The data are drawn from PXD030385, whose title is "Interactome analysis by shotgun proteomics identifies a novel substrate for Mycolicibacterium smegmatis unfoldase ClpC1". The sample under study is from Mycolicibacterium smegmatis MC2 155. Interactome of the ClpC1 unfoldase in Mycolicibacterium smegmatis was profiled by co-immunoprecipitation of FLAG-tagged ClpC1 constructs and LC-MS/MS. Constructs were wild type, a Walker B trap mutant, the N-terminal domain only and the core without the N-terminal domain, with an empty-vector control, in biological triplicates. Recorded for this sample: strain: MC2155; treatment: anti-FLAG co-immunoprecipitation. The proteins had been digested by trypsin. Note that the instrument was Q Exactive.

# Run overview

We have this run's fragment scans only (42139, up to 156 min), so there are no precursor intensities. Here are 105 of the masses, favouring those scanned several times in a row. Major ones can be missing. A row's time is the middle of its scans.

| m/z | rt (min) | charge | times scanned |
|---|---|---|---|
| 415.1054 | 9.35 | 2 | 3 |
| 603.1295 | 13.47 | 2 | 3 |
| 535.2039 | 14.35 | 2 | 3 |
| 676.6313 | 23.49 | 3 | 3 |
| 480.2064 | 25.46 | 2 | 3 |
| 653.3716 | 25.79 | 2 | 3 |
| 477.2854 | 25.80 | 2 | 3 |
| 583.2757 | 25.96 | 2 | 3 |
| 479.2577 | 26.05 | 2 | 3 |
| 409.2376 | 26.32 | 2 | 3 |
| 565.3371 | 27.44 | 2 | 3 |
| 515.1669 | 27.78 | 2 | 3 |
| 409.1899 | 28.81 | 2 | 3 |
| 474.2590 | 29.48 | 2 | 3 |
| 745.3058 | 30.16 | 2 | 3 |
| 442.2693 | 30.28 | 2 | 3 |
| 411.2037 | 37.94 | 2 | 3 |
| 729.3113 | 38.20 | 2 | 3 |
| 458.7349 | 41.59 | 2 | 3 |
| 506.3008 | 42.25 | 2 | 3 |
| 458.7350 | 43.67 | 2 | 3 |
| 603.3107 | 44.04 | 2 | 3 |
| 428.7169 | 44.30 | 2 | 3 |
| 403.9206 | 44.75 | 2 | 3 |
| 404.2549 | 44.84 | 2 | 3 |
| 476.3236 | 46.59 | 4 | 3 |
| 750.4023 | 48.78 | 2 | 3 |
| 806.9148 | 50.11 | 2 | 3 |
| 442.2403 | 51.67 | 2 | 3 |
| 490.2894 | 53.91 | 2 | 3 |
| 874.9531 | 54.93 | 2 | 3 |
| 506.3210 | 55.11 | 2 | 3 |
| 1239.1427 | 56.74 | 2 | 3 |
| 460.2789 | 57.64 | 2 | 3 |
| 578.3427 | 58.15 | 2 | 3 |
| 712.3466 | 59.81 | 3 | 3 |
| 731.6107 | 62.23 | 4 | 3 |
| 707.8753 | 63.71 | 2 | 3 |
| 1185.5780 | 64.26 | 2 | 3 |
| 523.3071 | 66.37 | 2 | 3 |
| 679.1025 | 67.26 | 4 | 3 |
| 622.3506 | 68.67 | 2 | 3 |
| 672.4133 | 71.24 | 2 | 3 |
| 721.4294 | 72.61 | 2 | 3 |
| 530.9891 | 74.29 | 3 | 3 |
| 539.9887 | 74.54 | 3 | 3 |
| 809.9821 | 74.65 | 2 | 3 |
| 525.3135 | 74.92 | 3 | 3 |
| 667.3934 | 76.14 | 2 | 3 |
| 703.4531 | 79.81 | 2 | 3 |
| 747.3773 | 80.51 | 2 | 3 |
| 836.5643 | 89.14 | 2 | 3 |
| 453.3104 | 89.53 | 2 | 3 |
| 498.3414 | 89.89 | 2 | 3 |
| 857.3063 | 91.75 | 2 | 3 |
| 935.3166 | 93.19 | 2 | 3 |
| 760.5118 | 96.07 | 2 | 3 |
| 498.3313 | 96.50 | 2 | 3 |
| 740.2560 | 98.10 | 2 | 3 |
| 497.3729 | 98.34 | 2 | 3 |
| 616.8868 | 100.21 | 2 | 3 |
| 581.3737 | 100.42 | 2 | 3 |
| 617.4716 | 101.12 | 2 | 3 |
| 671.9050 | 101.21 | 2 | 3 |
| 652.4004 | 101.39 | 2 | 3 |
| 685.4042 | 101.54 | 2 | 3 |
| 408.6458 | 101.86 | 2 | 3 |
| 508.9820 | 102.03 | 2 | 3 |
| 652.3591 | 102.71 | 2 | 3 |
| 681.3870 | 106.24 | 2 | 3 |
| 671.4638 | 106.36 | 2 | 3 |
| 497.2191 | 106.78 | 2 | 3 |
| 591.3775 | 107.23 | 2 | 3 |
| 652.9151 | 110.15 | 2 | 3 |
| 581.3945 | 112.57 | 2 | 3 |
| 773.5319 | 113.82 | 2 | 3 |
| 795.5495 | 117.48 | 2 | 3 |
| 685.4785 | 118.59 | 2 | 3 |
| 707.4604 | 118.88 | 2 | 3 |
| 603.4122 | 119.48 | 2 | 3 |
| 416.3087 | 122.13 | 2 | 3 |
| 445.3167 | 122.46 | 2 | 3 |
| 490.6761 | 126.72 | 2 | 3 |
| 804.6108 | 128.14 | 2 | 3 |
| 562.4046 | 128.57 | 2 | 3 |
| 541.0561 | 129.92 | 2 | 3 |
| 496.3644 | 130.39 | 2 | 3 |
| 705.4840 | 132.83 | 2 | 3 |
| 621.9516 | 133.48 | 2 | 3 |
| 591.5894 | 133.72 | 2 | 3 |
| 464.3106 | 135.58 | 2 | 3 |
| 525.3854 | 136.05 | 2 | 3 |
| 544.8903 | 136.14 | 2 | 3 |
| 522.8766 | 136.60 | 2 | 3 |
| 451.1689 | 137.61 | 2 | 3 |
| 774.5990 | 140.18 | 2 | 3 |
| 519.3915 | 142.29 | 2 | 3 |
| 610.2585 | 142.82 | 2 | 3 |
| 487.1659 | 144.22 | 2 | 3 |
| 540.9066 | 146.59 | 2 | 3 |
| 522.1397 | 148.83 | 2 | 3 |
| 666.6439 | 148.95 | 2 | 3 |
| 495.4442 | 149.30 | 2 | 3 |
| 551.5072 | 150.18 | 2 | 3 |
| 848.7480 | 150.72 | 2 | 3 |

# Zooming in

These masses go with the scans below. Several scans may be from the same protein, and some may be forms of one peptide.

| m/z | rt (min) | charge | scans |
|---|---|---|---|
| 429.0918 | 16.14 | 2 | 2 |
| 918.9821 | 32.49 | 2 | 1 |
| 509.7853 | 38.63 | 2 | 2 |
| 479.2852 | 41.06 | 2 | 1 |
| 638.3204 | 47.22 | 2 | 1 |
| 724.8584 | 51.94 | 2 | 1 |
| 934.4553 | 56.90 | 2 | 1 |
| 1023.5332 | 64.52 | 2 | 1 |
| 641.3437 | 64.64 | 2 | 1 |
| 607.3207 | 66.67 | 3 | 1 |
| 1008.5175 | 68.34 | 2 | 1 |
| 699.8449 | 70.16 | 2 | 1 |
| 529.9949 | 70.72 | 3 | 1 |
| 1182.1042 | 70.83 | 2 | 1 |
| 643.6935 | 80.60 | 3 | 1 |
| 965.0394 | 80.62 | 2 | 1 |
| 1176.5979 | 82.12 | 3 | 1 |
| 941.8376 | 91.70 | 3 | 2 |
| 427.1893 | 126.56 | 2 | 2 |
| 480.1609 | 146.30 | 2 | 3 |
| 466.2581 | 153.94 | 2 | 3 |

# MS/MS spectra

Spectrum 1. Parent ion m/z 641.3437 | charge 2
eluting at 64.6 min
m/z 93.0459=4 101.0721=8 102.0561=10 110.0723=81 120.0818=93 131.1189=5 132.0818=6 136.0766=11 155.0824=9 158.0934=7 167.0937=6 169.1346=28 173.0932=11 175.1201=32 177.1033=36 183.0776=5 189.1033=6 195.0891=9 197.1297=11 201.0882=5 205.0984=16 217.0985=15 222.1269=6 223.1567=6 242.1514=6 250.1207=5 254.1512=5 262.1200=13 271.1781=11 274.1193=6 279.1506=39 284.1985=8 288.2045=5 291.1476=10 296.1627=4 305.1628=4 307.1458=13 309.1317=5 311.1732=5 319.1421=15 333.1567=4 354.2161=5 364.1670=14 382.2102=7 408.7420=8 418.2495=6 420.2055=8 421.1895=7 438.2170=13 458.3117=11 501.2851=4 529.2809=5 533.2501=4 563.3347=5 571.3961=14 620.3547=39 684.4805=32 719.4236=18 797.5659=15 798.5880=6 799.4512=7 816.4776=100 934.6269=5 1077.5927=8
Suggested sequence: GFGGFPVGGAFLR, probability 99%
From: Probable malate:quinone oxidoreductase (mqo, A0QVL2)
Ion assignments: imm(F) at 120.08, y1-17 at 158.09, internal-PV-28 at 169.13, y1 at 175.12, a2 at 177.10, internal-PV at 197.13, b2 at 205.10, internal-PVG at 254.15, b3 at 262.12, y2-17 at 271.18, y2 at 288.20, a4 at 291.15, internal-PVGG at 311.17, b4 at 319.14, internal-GGAF at 333.16, internal-PVGGA at 382.21, y8^2 at 408.74, y3-17 at 418.25, internal-PVGGAF at 529.28, y5 at 563.33, y6 at 620.35, y7 at 719.42, y8-17 at 799.45, y8 at 816.48, y11 at 1077.59

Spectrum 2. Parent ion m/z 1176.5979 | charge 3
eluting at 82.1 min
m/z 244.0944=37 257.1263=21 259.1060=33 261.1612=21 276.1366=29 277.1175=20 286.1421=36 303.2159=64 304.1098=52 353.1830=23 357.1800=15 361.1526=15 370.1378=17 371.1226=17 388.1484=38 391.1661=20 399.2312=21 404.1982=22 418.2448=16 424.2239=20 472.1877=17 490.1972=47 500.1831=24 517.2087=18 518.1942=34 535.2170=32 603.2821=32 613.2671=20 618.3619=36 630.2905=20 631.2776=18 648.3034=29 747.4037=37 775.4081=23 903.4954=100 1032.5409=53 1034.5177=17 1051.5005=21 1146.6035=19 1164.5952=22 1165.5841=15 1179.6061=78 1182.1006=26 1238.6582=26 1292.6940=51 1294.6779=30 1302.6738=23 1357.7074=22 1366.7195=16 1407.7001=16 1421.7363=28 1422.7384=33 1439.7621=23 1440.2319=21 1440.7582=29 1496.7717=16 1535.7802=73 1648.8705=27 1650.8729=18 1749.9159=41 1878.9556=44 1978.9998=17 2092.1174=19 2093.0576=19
Suggested sequence: SGNEFLFQQLAAQN[Deamidated]VETINELFEGVETVDRK via the M+1 peak, probability 80%; else SGNEFLFQQLAAQ[Deamidated]NVETINELFEGVETVDRK via the M+1 peak, probability 10%
From: Iron-sulfur-binding reductase (MSMEI_0673, I7FE09)
Ion assignments (first sequence): internal-NE at 244.09, internal-QQ at 257.13, b3 at 259.11, internal-FL at 261.16, internal-FQ at 276.14, internal-EGV at 286.14, y2 at 303.22, internal-INE at 357.18, b4-18 at 370.14, b4-17 at 371.12, b4 at 388.15, internal-NEF at 391.17, internal-FQQ at 404.20, y3 at 418.24, b5-18 at 517.21, b5-17 at 518.19, b5 at 535.22, y5 at 618.36, b6-18 at 630.29, b6-17 at 631.28, b6 at 648.30, y6 at 747.40, y8 at 903.50, y9 at 1032.54, b9 at 1051.50, y10 at 1179.61, y21^2 at 1182.10, y11 at 1292.69, y23^2 at 1302.67, y24-18^2 at 1357.71, y12 at 1421.74, y12+i at 1422.74, y25^2 at 1440.23, y26^2 at 1496.77, y13 at 1535.78, y14 at 1648.87, y15 at 1749.92, y16 at 1878.96, y18 at 2093.06

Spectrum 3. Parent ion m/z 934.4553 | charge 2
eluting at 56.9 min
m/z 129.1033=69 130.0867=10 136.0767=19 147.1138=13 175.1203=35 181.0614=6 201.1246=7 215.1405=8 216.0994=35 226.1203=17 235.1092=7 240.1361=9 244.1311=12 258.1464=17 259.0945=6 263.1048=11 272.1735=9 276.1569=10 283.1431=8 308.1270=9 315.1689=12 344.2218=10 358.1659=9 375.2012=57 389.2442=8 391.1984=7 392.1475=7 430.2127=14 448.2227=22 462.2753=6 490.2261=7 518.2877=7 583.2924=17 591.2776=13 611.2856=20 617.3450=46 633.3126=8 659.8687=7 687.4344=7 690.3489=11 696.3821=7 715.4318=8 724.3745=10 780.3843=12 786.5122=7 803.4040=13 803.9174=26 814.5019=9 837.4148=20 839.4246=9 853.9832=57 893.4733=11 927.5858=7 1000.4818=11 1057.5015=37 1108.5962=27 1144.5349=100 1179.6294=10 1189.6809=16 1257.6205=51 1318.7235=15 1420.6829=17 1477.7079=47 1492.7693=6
Suggested sequence: FDKGYISGYFVTDAER, probability 99%
From: Chaperonin GroEL 2 (groEL2, A0QQU5)
Ion assignments: imm(Y) at 136.08, y1 at 175.12, internal-IS at 201.12, a2 at 235.11, internal-ISG-18 at 240.14, internal-DK at 244.13, internal-ISG at 258.15, b2 at 263.10, internal-SGY at 308.13, y3 at 375.20, b3 at 391.20, b4-18 at 430.21, b4 at 448.22, internal-KGYI at 462.28, y4 at 490.23, a5 at 583.29, y5 at 591.28, b5 at 611.29, y6 at 690.35, b6 at 724.37, y14^2 at 803.40, y7 at 837.41, y8 at 1000.48, y9 at 1057.50, y10 at 1144.53, y11 at 1257.62, y12 at 1420.68, y13 at 1477.71

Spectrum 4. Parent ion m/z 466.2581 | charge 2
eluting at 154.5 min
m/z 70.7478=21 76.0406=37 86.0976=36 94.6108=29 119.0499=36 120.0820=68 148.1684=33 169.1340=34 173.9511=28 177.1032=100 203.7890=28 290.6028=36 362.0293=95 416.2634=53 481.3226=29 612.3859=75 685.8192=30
Suggested sequence: unidentified

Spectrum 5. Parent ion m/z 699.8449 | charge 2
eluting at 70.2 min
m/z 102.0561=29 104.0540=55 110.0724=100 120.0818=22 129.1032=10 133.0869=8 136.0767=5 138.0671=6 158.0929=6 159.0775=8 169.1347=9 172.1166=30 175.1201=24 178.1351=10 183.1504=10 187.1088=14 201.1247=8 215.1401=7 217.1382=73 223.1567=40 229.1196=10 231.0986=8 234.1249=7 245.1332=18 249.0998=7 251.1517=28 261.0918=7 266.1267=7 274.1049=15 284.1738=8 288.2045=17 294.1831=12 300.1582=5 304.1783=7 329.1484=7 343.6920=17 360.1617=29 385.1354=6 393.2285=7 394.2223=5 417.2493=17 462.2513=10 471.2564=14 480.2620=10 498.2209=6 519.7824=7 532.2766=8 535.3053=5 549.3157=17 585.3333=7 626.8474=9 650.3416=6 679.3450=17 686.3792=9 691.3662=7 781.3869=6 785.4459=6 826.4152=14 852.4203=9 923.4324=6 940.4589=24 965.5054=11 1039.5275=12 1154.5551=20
Suggested sequence: MLDVNFFDELR, probability 99%
From: DNA-directed RNA polymerase subunit beta' (rpoC, A0QS66)
Ion assignments: imm(E) at 102.06, imm(M) at 104.05, imm(F) at 120.08, y1-17 at 158.09, y1 at 175.12, a2 at 217.14, b2 at 245.13, y2 at 288.20, internal-DVN at 329.15, b3 at 360.16, y3 at 417.25, y4 at 532.28, y5 at 679.35, y6 at 826.42, y7-17 at 923.43, y7 at 940.46, y8 at 1039.53, y9 at 1154.56

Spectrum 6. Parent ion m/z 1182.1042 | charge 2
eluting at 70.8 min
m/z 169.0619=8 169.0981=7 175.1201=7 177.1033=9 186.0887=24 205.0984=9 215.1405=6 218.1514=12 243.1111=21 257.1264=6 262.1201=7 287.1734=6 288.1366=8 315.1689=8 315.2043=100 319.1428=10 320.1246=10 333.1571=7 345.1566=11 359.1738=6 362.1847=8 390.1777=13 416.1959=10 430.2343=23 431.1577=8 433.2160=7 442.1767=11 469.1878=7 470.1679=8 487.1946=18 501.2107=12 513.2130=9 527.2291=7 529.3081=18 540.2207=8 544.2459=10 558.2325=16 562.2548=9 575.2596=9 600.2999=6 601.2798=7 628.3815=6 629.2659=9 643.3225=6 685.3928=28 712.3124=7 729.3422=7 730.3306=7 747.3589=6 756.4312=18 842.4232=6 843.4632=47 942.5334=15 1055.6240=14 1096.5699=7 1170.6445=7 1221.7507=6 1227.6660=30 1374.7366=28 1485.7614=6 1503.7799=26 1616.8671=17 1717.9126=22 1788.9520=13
Suggested sequence: GQGFNAATLEFGDLVSAGVVDPAK, probability 99%
From: Chaperonin GroEL 1 (groEL1, A0QSS4)
Ion assignments: b2-17 at 169.06, internal-PA at 169.10, internal-GF-28 at 177.10, b2 at 186.09, internal-GF at 205.10, internal-TL at 215.14, y2 at 218.15, b3 at 243.11, internal-NAA at 257.13, internal-FN at 262.12, internal-VSAG at 315.17, y3 at 315.20, internal-GFN at 319.14, internal-FGD at 320.12, internal-QGF at 333.16, a4 at 362.18, b4 at 390.18, y4 at 430.23, b5-17 at 487.19, b6-17 at 558.23, b6 at 575.26, b7-17 at 629.27, y7 at 685.39, b8-18 at 729.34, y8 at 756.43, b9-18 at 842.42, y9 at 843.46, y10 at 942.53, y11 at 1055.62, y12 at 1170.64, y13 at 1227.67, y14 at 1374.74, y15-18 at 1485.76, y15 at 1503.78, y16 at 1616.87, y17 at 1717.91, y18 at 1788.95

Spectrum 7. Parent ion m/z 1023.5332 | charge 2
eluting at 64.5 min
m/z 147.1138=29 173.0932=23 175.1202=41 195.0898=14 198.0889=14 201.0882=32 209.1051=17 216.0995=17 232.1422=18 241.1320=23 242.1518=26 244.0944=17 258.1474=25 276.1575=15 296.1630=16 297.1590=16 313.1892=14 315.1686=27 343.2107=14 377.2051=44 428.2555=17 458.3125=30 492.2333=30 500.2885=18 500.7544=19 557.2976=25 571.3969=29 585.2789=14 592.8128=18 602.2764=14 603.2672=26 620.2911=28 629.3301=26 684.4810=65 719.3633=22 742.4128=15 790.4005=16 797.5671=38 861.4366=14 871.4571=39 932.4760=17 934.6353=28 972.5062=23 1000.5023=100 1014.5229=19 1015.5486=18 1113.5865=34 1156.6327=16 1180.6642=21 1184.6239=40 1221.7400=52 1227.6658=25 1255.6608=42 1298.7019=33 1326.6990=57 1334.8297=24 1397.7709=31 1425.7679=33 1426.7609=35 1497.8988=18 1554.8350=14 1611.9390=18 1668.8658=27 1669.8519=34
Suggested sequence: TRIEELEEIAAAVQDTEK via the M+1 peak, probability 99%
From: NADH:ubiquinone reductase (non-electrogenic) (ndh, A0QYD6)
Ion assignments: y1 at 147.11, internal-QD-28 at 216.10, b2-17 at 241.13, internal-AAV at 242.15, internal-QD at 244.09, y2-18 at 258.15, y2 at 276.16, internal-AAAV at 313.19, y3 at 377.21, y4 at 492.23, b4 at 500.29, b9^2 at 557.30, b10^2 at 592.81, y5-18 at 602.28, y5-17 at 603.27, y5 at 620.29, b5 at 629.33, y6 at 719.36, b6 at 742.41, y7 at 790.40, y8 at 861.44, b7 at 871.46, y9 at 932.48, y17^2 at 972.51, b8 at 1000.50, precursor-17^2 at 1014.52, b9 at 1113.59, a10 at 1156.63, b10 at 1184.62, a11 at 1227.67, b11 at 1255.66, a12 at 1298.70, b12 at 1326.70, a13 at 1397.77, b13 at 1425.77, b13+i at 1426.76, b15 at 1668.87

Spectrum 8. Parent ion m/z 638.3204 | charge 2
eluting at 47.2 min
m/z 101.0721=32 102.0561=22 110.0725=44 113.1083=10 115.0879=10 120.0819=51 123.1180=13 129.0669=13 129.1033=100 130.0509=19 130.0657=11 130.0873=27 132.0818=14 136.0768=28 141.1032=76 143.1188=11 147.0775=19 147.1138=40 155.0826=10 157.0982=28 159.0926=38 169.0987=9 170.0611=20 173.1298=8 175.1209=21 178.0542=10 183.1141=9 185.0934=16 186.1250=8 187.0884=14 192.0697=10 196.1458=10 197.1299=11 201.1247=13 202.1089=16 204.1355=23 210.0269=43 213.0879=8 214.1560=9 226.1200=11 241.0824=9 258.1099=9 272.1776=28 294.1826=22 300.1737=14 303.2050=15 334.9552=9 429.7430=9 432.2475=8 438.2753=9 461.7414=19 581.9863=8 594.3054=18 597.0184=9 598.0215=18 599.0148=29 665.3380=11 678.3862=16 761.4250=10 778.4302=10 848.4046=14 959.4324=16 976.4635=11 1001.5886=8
Suggested sequence: IWQDATEEVGK, probability 99%
From: DNA-directed RNA polymerase subunit beta' (rpoC, A0QS66)
Ion assignments: imm(Q) at 101.07, imm(E) at 102.06, y1-18 at 129.10, y1-17 at 130.09, y1 at 147.11, imm(W) at 159.09, y2-18 at 186.13, y2 at 204.14, a2 at 272.18, b2 at 300.17, y3 at 303.21, y4 at 432.25, y8 at 848.40, y9-17 at 959.43, y9 at 976.46

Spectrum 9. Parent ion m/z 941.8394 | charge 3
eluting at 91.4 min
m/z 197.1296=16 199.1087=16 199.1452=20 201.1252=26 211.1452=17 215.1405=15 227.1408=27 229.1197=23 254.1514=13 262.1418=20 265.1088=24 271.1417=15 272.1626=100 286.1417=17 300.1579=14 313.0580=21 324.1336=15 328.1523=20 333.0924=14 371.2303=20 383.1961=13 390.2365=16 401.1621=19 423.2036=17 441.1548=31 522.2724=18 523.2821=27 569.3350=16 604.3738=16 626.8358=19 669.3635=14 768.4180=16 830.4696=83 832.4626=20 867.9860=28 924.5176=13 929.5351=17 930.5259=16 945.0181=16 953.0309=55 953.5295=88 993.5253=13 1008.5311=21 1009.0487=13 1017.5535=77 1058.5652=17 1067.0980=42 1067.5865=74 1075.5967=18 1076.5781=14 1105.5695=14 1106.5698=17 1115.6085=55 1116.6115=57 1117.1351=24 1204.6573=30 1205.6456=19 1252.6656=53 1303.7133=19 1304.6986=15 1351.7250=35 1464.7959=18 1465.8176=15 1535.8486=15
Suggested sequence: [Delta:H(2)C(2)]-IMLDLFMAQRFMLAWRQWLTAR, probability 30%
From: ABC transporter domain protein (MSMEI_3568, I7GA58), if the peptide is right
Ion assignments: y13^2 at 867.99, y7 at 930.53, y17^2 at 1106.57, y8 at 1116.61

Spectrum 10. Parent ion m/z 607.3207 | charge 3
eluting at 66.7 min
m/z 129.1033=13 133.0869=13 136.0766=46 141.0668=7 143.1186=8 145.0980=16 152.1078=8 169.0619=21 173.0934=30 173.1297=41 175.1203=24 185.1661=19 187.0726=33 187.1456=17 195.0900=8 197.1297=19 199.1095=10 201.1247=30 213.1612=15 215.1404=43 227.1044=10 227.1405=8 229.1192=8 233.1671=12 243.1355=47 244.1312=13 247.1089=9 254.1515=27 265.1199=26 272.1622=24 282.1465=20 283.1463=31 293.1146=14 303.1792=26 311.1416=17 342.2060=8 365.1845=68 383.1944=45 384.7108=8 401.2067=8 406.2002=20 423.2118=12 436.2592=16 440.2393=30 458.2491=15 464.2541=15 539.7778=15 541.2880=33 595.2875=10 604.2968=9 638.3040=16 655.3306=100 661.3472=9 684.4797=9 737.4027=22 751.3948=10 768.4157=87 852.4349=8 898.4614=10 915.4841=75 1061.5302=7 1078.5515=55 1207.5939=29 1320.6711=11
Suggested sequence: EGLTVLEYFINTHGAR, probability 99%
From: DNA-directed RNA polymerase subunit beta' (rpoC, A0QS66)
Ion assignments: imm(Y) at 136.08, b2-18 at 169.06, internal-TV-28 at 173.13, y1 at 175.12, internal-VL-28 at 185.17, b2 at 187.07, internal-LT-28 at 187.15, internal-HG at 195.09, internal-LT-18 at 197.13, internal-TV at 201.12, internal-VL at 213.16, internal-LT at 215.14, internal-LE at 243.14, internal-EY-28 at 265.12, a3 at 272.16, b3-18 at 282.15, internal-YF-28 at 283.15, internal-EY at 293.11, y3 at 303.18, internal-YF at 311.14, internal-VLE at 342.21, b4-18 at 383.19, y7^2 at 384.71, b4 at 401.21, internal-LEY at 406.20, y4-17 at 423.21, y4 at 440.24, y8^2 at 458.25, y9^2 at 539.78, y5 at 541.29, y10^2 at 604.30, y6-17 at 638.30, y6 at 655.33, y7-17 at 751.39, y7 at 768.42, y8-17 at 898.46, y8 at 915.48, y9-17 at 1061.53, y9 at 1078.55, y10 at 1207.59, y11 at 1320.67

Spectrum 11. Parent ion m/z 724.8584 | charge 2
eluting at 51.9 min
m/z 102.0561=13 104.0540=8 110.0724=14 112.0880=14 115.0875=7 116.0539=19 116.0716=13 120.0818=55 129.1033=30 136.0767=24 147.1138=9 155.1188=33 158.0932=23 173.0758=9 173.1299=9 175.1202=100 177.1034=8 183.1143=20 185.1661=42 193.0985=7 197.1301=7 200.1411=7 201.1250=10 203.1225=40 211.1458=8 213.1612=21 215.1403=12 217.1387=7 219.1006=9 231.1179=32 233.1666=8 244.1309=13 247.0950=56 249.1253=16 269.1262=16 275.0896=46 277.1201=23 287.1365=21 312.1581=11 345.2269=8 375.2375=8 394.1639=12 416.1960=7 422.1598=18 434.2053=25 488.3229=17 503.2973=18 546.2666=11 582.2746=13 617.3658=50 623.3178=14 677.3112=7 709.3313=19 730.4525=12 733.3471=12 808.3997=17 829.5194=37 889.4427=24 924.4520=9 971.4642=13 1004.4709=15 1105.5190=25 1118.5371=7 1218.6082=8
Suggested sequence: VMITDGVDDVAASR, probability 99%
From: Iron-sulfur-binding reductase (MSMEI_0673, I7FE09)
Ion assignments: imm(M) at 104.05, imm(R-17) at 112.09, y1-17 at 158.09, y1 at 175.12, a2 at 203.12, b2 at 231.12, y5 at 503.30, y7 at 733.35, y9 at 889.44, y10 at 1004.47, y11 at 1105.52, y12 at 1218.61

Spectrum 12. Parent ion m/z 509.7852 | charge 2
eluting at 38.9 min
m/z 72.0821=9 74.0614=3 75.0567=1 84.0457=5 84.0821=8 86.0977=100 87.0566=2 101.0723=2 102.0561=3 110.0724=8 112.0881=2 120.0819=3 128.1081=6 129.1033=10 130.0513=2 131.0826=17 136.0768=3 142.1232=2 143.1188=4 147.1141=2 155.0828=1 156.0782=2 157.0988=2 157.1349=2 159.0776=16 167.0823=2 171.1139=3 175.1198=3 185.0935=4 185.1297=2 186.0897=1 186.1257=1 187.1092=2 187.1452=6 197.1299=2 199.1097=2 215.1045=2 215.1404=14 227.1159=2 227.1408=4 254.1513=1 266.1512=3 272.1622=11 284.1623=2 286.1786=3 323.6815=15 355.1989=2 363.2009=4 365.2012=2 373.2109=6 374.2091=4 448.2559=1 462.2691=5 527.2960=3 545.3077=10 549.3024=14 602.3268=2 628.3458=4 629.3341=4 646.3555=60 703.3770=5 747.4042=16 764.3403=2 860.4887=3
Suggested sequence: unknown

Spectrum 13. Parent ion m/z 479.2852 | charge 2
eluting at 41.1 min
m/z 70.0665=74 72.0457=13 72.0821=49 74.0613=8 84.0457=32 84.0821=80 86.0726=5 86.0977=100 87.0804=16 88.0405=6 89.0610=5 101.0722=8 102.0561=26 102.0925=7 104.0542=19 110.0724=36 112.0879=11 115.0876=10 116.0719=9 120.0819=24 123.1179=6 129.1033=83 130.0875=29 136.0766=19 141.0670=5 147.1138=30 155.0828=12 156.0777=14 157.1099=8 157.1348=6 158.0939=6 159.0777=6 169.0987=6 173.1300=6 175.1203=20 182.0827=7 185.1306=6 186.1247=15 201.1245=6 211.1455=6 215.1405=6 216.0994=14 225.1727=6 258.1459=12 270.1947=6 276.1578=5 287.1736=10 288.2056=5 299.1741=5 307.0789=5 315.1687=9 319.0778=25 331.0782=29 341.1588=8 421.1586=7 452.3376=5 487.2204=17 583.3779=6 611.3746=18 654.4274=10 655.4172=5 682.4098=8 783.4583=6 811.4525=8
Suggested sequence: RLPLMAEK, probability 95%
From: Probable malate:quinone oxidoreductase (mqo, A0QVL2)
Ion assignments: imm(P) at 70.07, imm(E-18) at 84.05, imm(K-17) at 84.08, imm(L/I) at 86.10, imm(E) at 102.06, imm(M) at 104.05, imm(R-17) at 112.09, y1-18 at 129.10, y1-17 at 130.09, y1 at 147.11, y2-18 at 258.15, b2 at 270.19, y2 at 276.16, a5 at 583.38, b5 at 611.37, b6 at 682.41, a7 at 783.46, b7 at 811.45

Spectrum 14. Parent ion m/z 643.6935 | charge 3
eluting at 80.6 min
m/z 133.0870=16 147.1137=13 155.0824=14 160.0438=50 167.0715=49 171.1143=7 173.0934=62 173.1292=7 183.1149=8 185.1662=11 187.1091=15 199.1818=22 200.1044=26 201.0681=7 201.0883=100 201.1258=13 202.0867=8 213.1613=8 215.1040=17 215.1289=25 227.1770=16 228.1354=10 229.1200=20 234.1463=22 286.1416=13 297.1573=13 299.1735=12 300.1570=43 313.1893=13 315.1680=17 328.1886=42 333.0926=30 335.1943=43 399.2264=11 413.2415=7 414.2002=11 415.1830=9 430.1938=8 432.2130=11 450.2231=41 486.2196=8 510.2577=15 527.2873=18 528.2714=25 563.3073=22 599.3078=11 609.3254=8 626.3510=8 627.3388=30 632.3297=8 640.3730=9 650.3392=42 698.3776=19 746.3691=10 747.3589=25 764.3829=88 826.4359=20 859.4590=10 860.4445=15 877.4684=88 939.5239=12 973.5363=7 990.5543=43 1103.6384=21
Suggested sequence: AEVLDVAQLLLNSLDTSK, probability 99%
From: Iron-sulfur-binding reductase (MSMEI_0673, I7FE09)
Ion assignments: y1 at 147.11, internal-VA at 171.11, a2 at 173.09, internal-SL-28 at 173.13, internal-SL-18 at 183.11, internal-VL-28 at 185.17, internal-DV-28 at 187.11, internal-LL-28 at 199.18, internal-AQ at 200.10, b2 at 201.09, internal-SL at 201.13, internal-VL at 213.16, internal-DV at 215.10, internal-LL at 227.18, internal-LN at 228.14, internal-EV at 229.12, y2 at 234.15, internal-DVA at 286.14, internal-LNS-18 at 297.16, internal-VAQ at 299.17, b3 at 300.16, internal-AQL at 313.19, internal-LNS at 315.17, internal-VLD at 328.19, y3 at 335.19, internal-LDVA at 399.23, b4 at 413.24, internal-DVAQ at 414.20, internal-NSLD at 430.19, y4-18 at 432.21, y4 at 450.22, b5-18 at 510.26, b5 at 528.27, y5 at 563.31, b6-18 at 609.33, b6 at 627.34, y6-18 at 632.33, y6 at 650.34, b7 at 698.38, y7-18 at 746.37, y7-17 at 747.36, y7 at 764.38, b8 at 826.44, y8-18 at 859.46, y8-17 at 860.44, y8 at 877.47, b9 at 939.52, y9 at 990.55, y10 at 1103.64

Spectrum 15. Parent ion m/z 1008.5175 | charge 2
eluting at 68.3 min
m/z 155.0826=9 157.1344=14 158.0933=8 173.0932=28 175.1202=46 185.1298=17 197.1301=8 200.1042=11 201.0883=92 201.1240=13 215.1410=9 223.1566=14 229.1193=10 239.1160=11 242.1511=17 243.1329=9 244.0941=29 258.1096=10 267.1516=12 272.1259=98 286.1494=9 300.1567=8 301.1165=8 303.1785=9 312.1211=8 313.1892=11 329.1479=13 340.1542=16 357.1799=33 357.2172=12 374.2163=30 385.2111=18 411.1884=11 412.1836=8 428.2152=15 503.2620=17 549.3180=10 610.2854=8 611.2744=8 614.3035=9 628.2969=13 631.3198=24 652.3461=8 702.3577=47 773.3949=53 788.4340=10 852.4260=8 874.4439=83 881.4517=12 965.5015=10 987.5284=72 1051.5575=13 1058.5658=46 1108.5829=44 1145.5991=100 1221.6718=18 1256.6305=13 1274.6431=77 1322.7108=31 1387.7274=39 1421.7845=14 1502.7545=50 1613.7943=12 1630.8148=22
Suggested sequence: AEALQDLESALTAAQEAQR via the M+1 peak, probability 90%
Ion assignments: internal-AL-28 at 157.13, y1-17 at 158.09, a2 at 173.09, y1 at 175.12, internal-AL at 185.13, internal-LT-18 at 197.13, internal-AQ at 200.10, b2 at 201.09, internal-DL-28 at 201.12, internal-LT at 215.14, internal-DL at 229.12, internal-LQ at 242.15, internal-QD at 244.09, internal-QE at 258.11, b3 at 272.13, y2-17 at 286.15, y2 at 303.18, internal-ALQ at 313.19, internal-AQE at 329.15, internal-LQD at 357.18, a4 at 357.22, y3 at 374.22, b4 at 385.21, internal-ALQD at 428.22, y4 at 503.26, b6-18 at 610.29, b6-17 at 611.27, b6 at 628.30, y5 at 631.32, y6 at 702.36, y7 at 773.39, y8 at 874.44, y9 at 987.53, y10 at 1058.57, y11 at 1145.60, y12-18 at 1256.63, y12 at 1274.64, y13 at 1387.73, y14 at 1502.75, y15-17 at 1613.79, y15 at 1630.81

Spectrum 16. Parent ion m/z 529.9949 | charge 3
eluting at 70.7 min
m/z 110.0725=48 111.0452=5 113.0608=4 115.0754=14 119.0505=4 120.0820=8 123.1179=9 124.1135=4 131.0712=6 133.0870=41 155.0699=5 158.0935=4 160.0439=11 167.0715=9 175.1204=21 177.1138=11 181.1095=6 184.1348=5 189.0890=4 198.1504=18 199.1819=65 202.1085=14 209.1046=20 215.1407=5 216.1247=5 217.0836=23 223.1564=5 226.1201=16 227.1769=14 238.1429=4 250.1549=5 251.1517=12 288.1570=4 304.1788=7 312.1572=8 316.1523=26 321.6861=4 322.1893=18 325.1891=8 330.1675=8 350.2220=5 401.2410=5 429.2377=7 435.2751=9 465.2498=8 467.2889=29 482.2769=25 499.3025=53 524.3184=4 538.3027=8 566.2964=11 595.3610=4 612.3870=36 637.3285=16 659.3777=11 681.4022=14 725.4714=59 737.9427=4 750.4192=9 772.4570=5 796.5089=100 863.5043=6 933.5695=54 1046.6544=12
Suggested sequence: LLTDVLHAILPQVR, probability 99%
From: Glycine/D-amino acid oxidase (MSMEG_6471, A0R696)
Ion assignments: imm(H) at 110.07, y1-17 at 158.09, y1 at 175.12, internal-HA-28 at 181.11, internal-TD-28 at 189.09, a2 at 199.18, internal-HA at 209.10, internal-LT at 215.14, internal-TD at 217.08, internal-LH-28 at 223.16, internal-PQ at 226.12, b2 at 227.18, y4^2 at 250.15, internal-LH at 251.15, internal-LTD-18 at 312.16, internal-TDV at 316.15, internal-LHA at 322.19, internal-PQV at 325.19, internal-LTD at 330.17, internal-VLH at 350.22, internal-LTDV at 429.24, internal-LHAI at 435.28, internal-DVLH at 465.25, y8^2 at 467.29, y4-17 at 482.28, y4 at 499.30, precursor-17^3 at 524.32, y5-17 at 595.36, y5 at 612.39, y12^2 at 681.40, y6 at 725.47, y13^2 at 737.94, y7 at 796.51, b8 at 863.50, y8 at 933.57, y9 at 1046.65

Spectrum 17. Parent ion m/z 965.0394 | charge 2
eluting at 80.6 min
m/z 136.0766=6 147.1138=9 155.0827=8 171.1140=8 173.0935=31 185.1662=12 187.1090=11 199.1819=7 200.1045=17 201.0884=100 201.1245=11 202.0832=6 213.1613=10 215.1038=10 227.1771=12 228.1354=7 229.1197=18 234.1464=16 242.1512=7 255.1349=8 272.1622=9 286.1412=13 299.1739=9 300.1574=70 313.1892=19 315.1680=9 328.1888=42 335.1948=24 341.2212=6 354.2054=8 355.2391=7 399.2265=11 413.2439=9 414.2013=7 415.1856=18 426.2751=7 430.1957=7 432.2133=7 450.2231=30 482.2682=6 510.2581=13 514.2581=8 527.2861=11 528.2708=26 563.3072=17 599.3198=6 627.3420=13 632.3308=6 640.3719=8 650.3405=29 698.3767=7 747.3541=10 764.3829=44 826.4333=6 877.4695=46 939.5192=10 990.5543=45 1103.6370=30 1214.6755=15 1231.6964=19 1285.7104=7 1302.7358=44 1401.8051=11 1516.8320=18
Same neutral mass as scan 14, at another charge and at about the same time. The peaks in common include that scan's y3, y4, y5, y6, y7, y8, y9 and y10.
Suggested sequence: AEVLDVAQLLLNSLDTSK, probability 99%
From: Iron-sulfur-binding reductase (MSMEI_0673, I7FE09)
Ion assignments: y1 at 147.11, internal-VA at 171.11, a2 at 173.09, internal-VL-28 at 185.17, internal-DV-28 at 187.11, internal-LL-28 at 199.18, internal-AQ at 200.10, b2 at 201.09, internal-SL at 201.12, internal-NS at 202.08, internal-VL at 213.16, internal-DV at 215.10, internal-LL at 227.18, internal-LN at 228.14, internal-EV at 229.12, y2 at 234.15, internal-QL at 242.15, a3 at 272.16, internal-DVA at 286.14, internal-VAQ at 299.17, b3 at 300.16, internal-AQL at 313.19, internal-LNS at 315.17, internal-VLD at 328.19, y3 at 335.19, internal-LLN at 341.22, internal-QLL at 355.24, internal-LDVA at 399.23, b4 at 413.24, internal-DVAQ at 414.20, internal-AQLL at 426.28, internal-NSLD at 430.20, y4-18 at 432.21, y4 at 450.22, b5-18 at 510.26, b5 at 528.27, y5 at 563.31, b6 at 627.34, y6-18 at 632.33, y6 at 650.34, b7 at 698.38, y7-17 at 747.35, y7 at 764.38, b8 at 826.43, y8 at 877.47, b9 at 939.52, y9 at 990.55, y10 at 1103.64, y11-17 at 1214.68, y11 at 1231.70, y12-17 at 1285.71, y12 at 1302.74, y13 at 1401.81, y14 at 1516.83

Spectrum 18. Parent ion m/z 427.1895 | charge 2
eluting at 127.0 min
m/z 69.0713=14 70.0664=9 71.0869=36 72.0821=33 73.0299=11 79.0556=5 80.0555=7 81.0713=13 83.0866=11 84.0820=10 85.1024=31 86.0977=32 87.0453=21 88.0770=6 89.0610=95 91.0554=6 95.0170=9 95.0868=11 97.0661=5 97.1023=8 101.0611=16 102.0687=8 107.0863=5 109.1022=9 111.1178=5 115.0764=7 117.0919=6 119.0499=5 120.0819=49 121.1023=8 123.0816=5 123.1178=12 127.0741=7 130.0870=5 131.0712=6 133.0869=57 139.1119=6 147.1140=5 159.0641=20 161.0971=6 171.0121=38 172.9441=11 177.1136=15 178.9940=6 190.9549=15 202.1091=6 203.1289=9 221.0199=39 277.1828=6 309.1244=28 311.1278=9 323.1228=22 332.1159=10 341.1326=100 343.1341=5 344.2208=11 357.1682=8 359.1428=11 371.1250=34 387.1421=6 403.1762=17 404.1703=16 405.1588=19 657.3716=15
Suggested sequence: no peptide assigned

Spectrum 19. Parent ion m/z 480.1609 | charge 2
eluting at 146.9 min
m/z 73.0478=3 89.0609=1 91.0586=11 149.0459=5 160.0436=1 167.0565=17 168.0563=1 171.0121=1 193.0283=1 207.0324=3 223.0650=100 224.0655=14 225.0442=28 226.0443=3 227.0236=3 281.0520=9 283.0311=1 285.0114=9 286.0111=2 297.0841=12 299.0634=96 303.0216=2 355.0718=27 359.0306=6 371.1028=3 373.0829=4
Suggested sequence: no confident match

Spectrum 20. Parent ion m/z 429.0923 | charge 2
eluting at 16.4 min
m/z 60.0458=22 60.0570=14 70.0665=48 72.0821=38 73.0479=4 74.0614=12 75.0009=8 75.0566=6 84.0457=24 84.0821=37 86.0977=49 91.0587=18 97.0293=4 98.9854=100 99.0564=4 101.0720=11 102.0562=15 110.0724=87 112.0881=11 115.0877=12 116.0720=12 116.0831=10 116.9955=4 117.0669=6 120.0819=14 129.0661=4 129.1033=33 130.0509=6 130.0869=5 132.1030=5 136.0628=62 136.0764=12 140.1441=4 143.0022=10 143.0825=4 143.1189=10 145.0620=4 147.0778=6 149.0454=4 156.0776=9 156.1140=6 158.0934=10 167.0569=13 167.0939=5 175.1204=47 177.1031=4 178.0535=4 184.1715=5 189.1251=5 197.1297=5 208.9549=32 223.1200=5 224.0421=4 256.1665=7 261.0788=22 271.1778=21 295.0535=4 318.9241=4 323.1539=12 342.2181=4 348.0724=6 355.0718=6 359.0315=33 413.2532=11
Suggested sequence: none found

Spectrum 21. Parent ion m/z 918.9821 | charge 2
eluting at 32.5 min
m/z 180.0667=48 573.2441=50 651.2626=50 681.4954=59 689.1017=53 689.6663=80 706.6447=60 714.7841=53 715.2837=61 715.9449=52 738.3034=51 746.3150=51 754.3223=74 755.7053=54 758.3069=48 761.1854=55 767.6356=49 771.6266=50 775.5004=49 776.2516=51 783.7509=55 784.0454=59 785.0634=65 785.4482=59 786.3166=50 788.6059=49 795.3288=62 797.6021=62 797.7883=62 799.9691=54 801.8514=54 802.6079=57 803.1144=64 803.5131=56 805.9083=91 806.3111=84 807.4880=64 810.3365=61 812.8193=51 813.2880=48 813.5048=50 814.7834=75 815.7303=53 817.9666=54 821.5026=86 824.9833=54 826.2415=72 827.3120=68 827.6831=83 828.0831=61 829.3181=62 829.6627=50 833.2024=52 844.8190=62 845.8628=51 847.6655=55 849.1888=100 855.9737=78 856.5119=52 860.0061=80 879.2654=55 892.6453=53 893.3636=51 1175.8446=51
Suggested sequence: WDLVDEDRRYLLSR via the M+1 peak, probability 60%
From: GTPase Der (engA, I7FF59), if the peptide is right
Ion assignments: y6 at 807.49

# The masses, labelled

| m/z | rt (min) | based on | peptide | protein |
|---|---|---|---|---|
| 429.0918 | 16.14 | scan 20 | no label | - |
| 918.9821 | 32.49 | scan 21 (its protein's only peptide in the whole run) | WDLVDEDRRYLLSR via the M+1 peak (uncertain) | engA, if the peptide is right (rests on one peptide) |
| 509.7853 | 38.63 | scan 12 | no label | - |
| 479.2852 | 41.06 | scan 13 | RLPLMAEK | mqo |
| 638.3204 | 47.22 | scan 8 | IWQDATEEVGK | rpoC |
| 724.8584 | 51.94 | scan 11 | VMITDGVDDVAASR | Iron-sulfur-binding reductase (I7FE09) |
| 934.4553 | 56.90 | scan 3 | FDKGYISGYFVTDAER | groEL2 |
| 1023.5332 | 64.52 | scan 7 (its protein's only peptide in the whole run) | TRIEELEEIAAAVQDTEK via the M+1 peak | ndh (rests on one peptide) |
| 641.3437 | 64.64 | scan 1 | GFGGFPVGGAFLR | mqo |
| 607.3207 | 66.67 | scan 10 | EGLTVLEYFINTHGAR | rpoC |
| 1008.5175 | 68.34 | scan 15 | AEALQDLESALTAAQEAQR via the M+1 peak | - |
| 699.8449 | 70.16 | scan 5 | MLDVNFFDELR | rpoC |
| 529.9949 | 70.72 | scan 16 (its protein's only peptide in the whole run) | LLTDVLHAILPQVR | Glycine/D-amino acid oxidase (A0R696) (rests on one peptide) |
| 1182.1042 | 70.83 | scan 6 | GQGFNAATLEFGDLVSAGVVDPAK | groEL1 |
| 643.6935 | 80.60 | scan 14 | AEVLDVAQLLLNSLDTSK | Iron-sulfur-binding reductase (I7FE09) |
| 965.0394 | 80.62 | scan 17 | AEVLDVAQLLLNSLDTSK | Iron-sulfur-binding reductase (I7FE09) |
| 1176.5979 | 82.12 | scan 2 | SGNEFLFQQLAAQN[Deamidated]VETINELFEGVETVDRK via the M+1 peak (uncertain) | Iron-sulfur-binding reductase (I7FE09) |
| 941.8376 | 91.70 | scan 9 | [Delta:H(2)C(2)]-IMLDLFMAQRFMLAWRQWLTAR (only a guess) | ABC transporter domain protein (I7GA58), if the peptide is right |
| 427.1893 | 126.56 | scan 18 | no label | - |
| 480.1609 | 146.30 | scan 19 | no label | - |
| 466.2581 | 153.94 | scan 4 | no label | - |

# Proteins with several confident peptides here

- Scans 1 and 13: 2 peptides of Probable malate:quinone oxidoreductase (mqo, A0QVL2). These scans cover residues 161-168 and 265-277 of its 510 residues.
- Scans 2, 11, 14 and 17: 3 peptides of Iron-sulfur-binding reductase (MSMEI_0673, I7FE09). These scans cover residues 546-576, 714-727 and 732-749 of its 1042 residues.
- Scans 5, 8 and 10: 3 peptides of DNA-directed RNA polymerase subunit beta' (rpoC, A0QS66). These scans cover residues 1-11, 776-786 and 841-856 of its 1317 residues.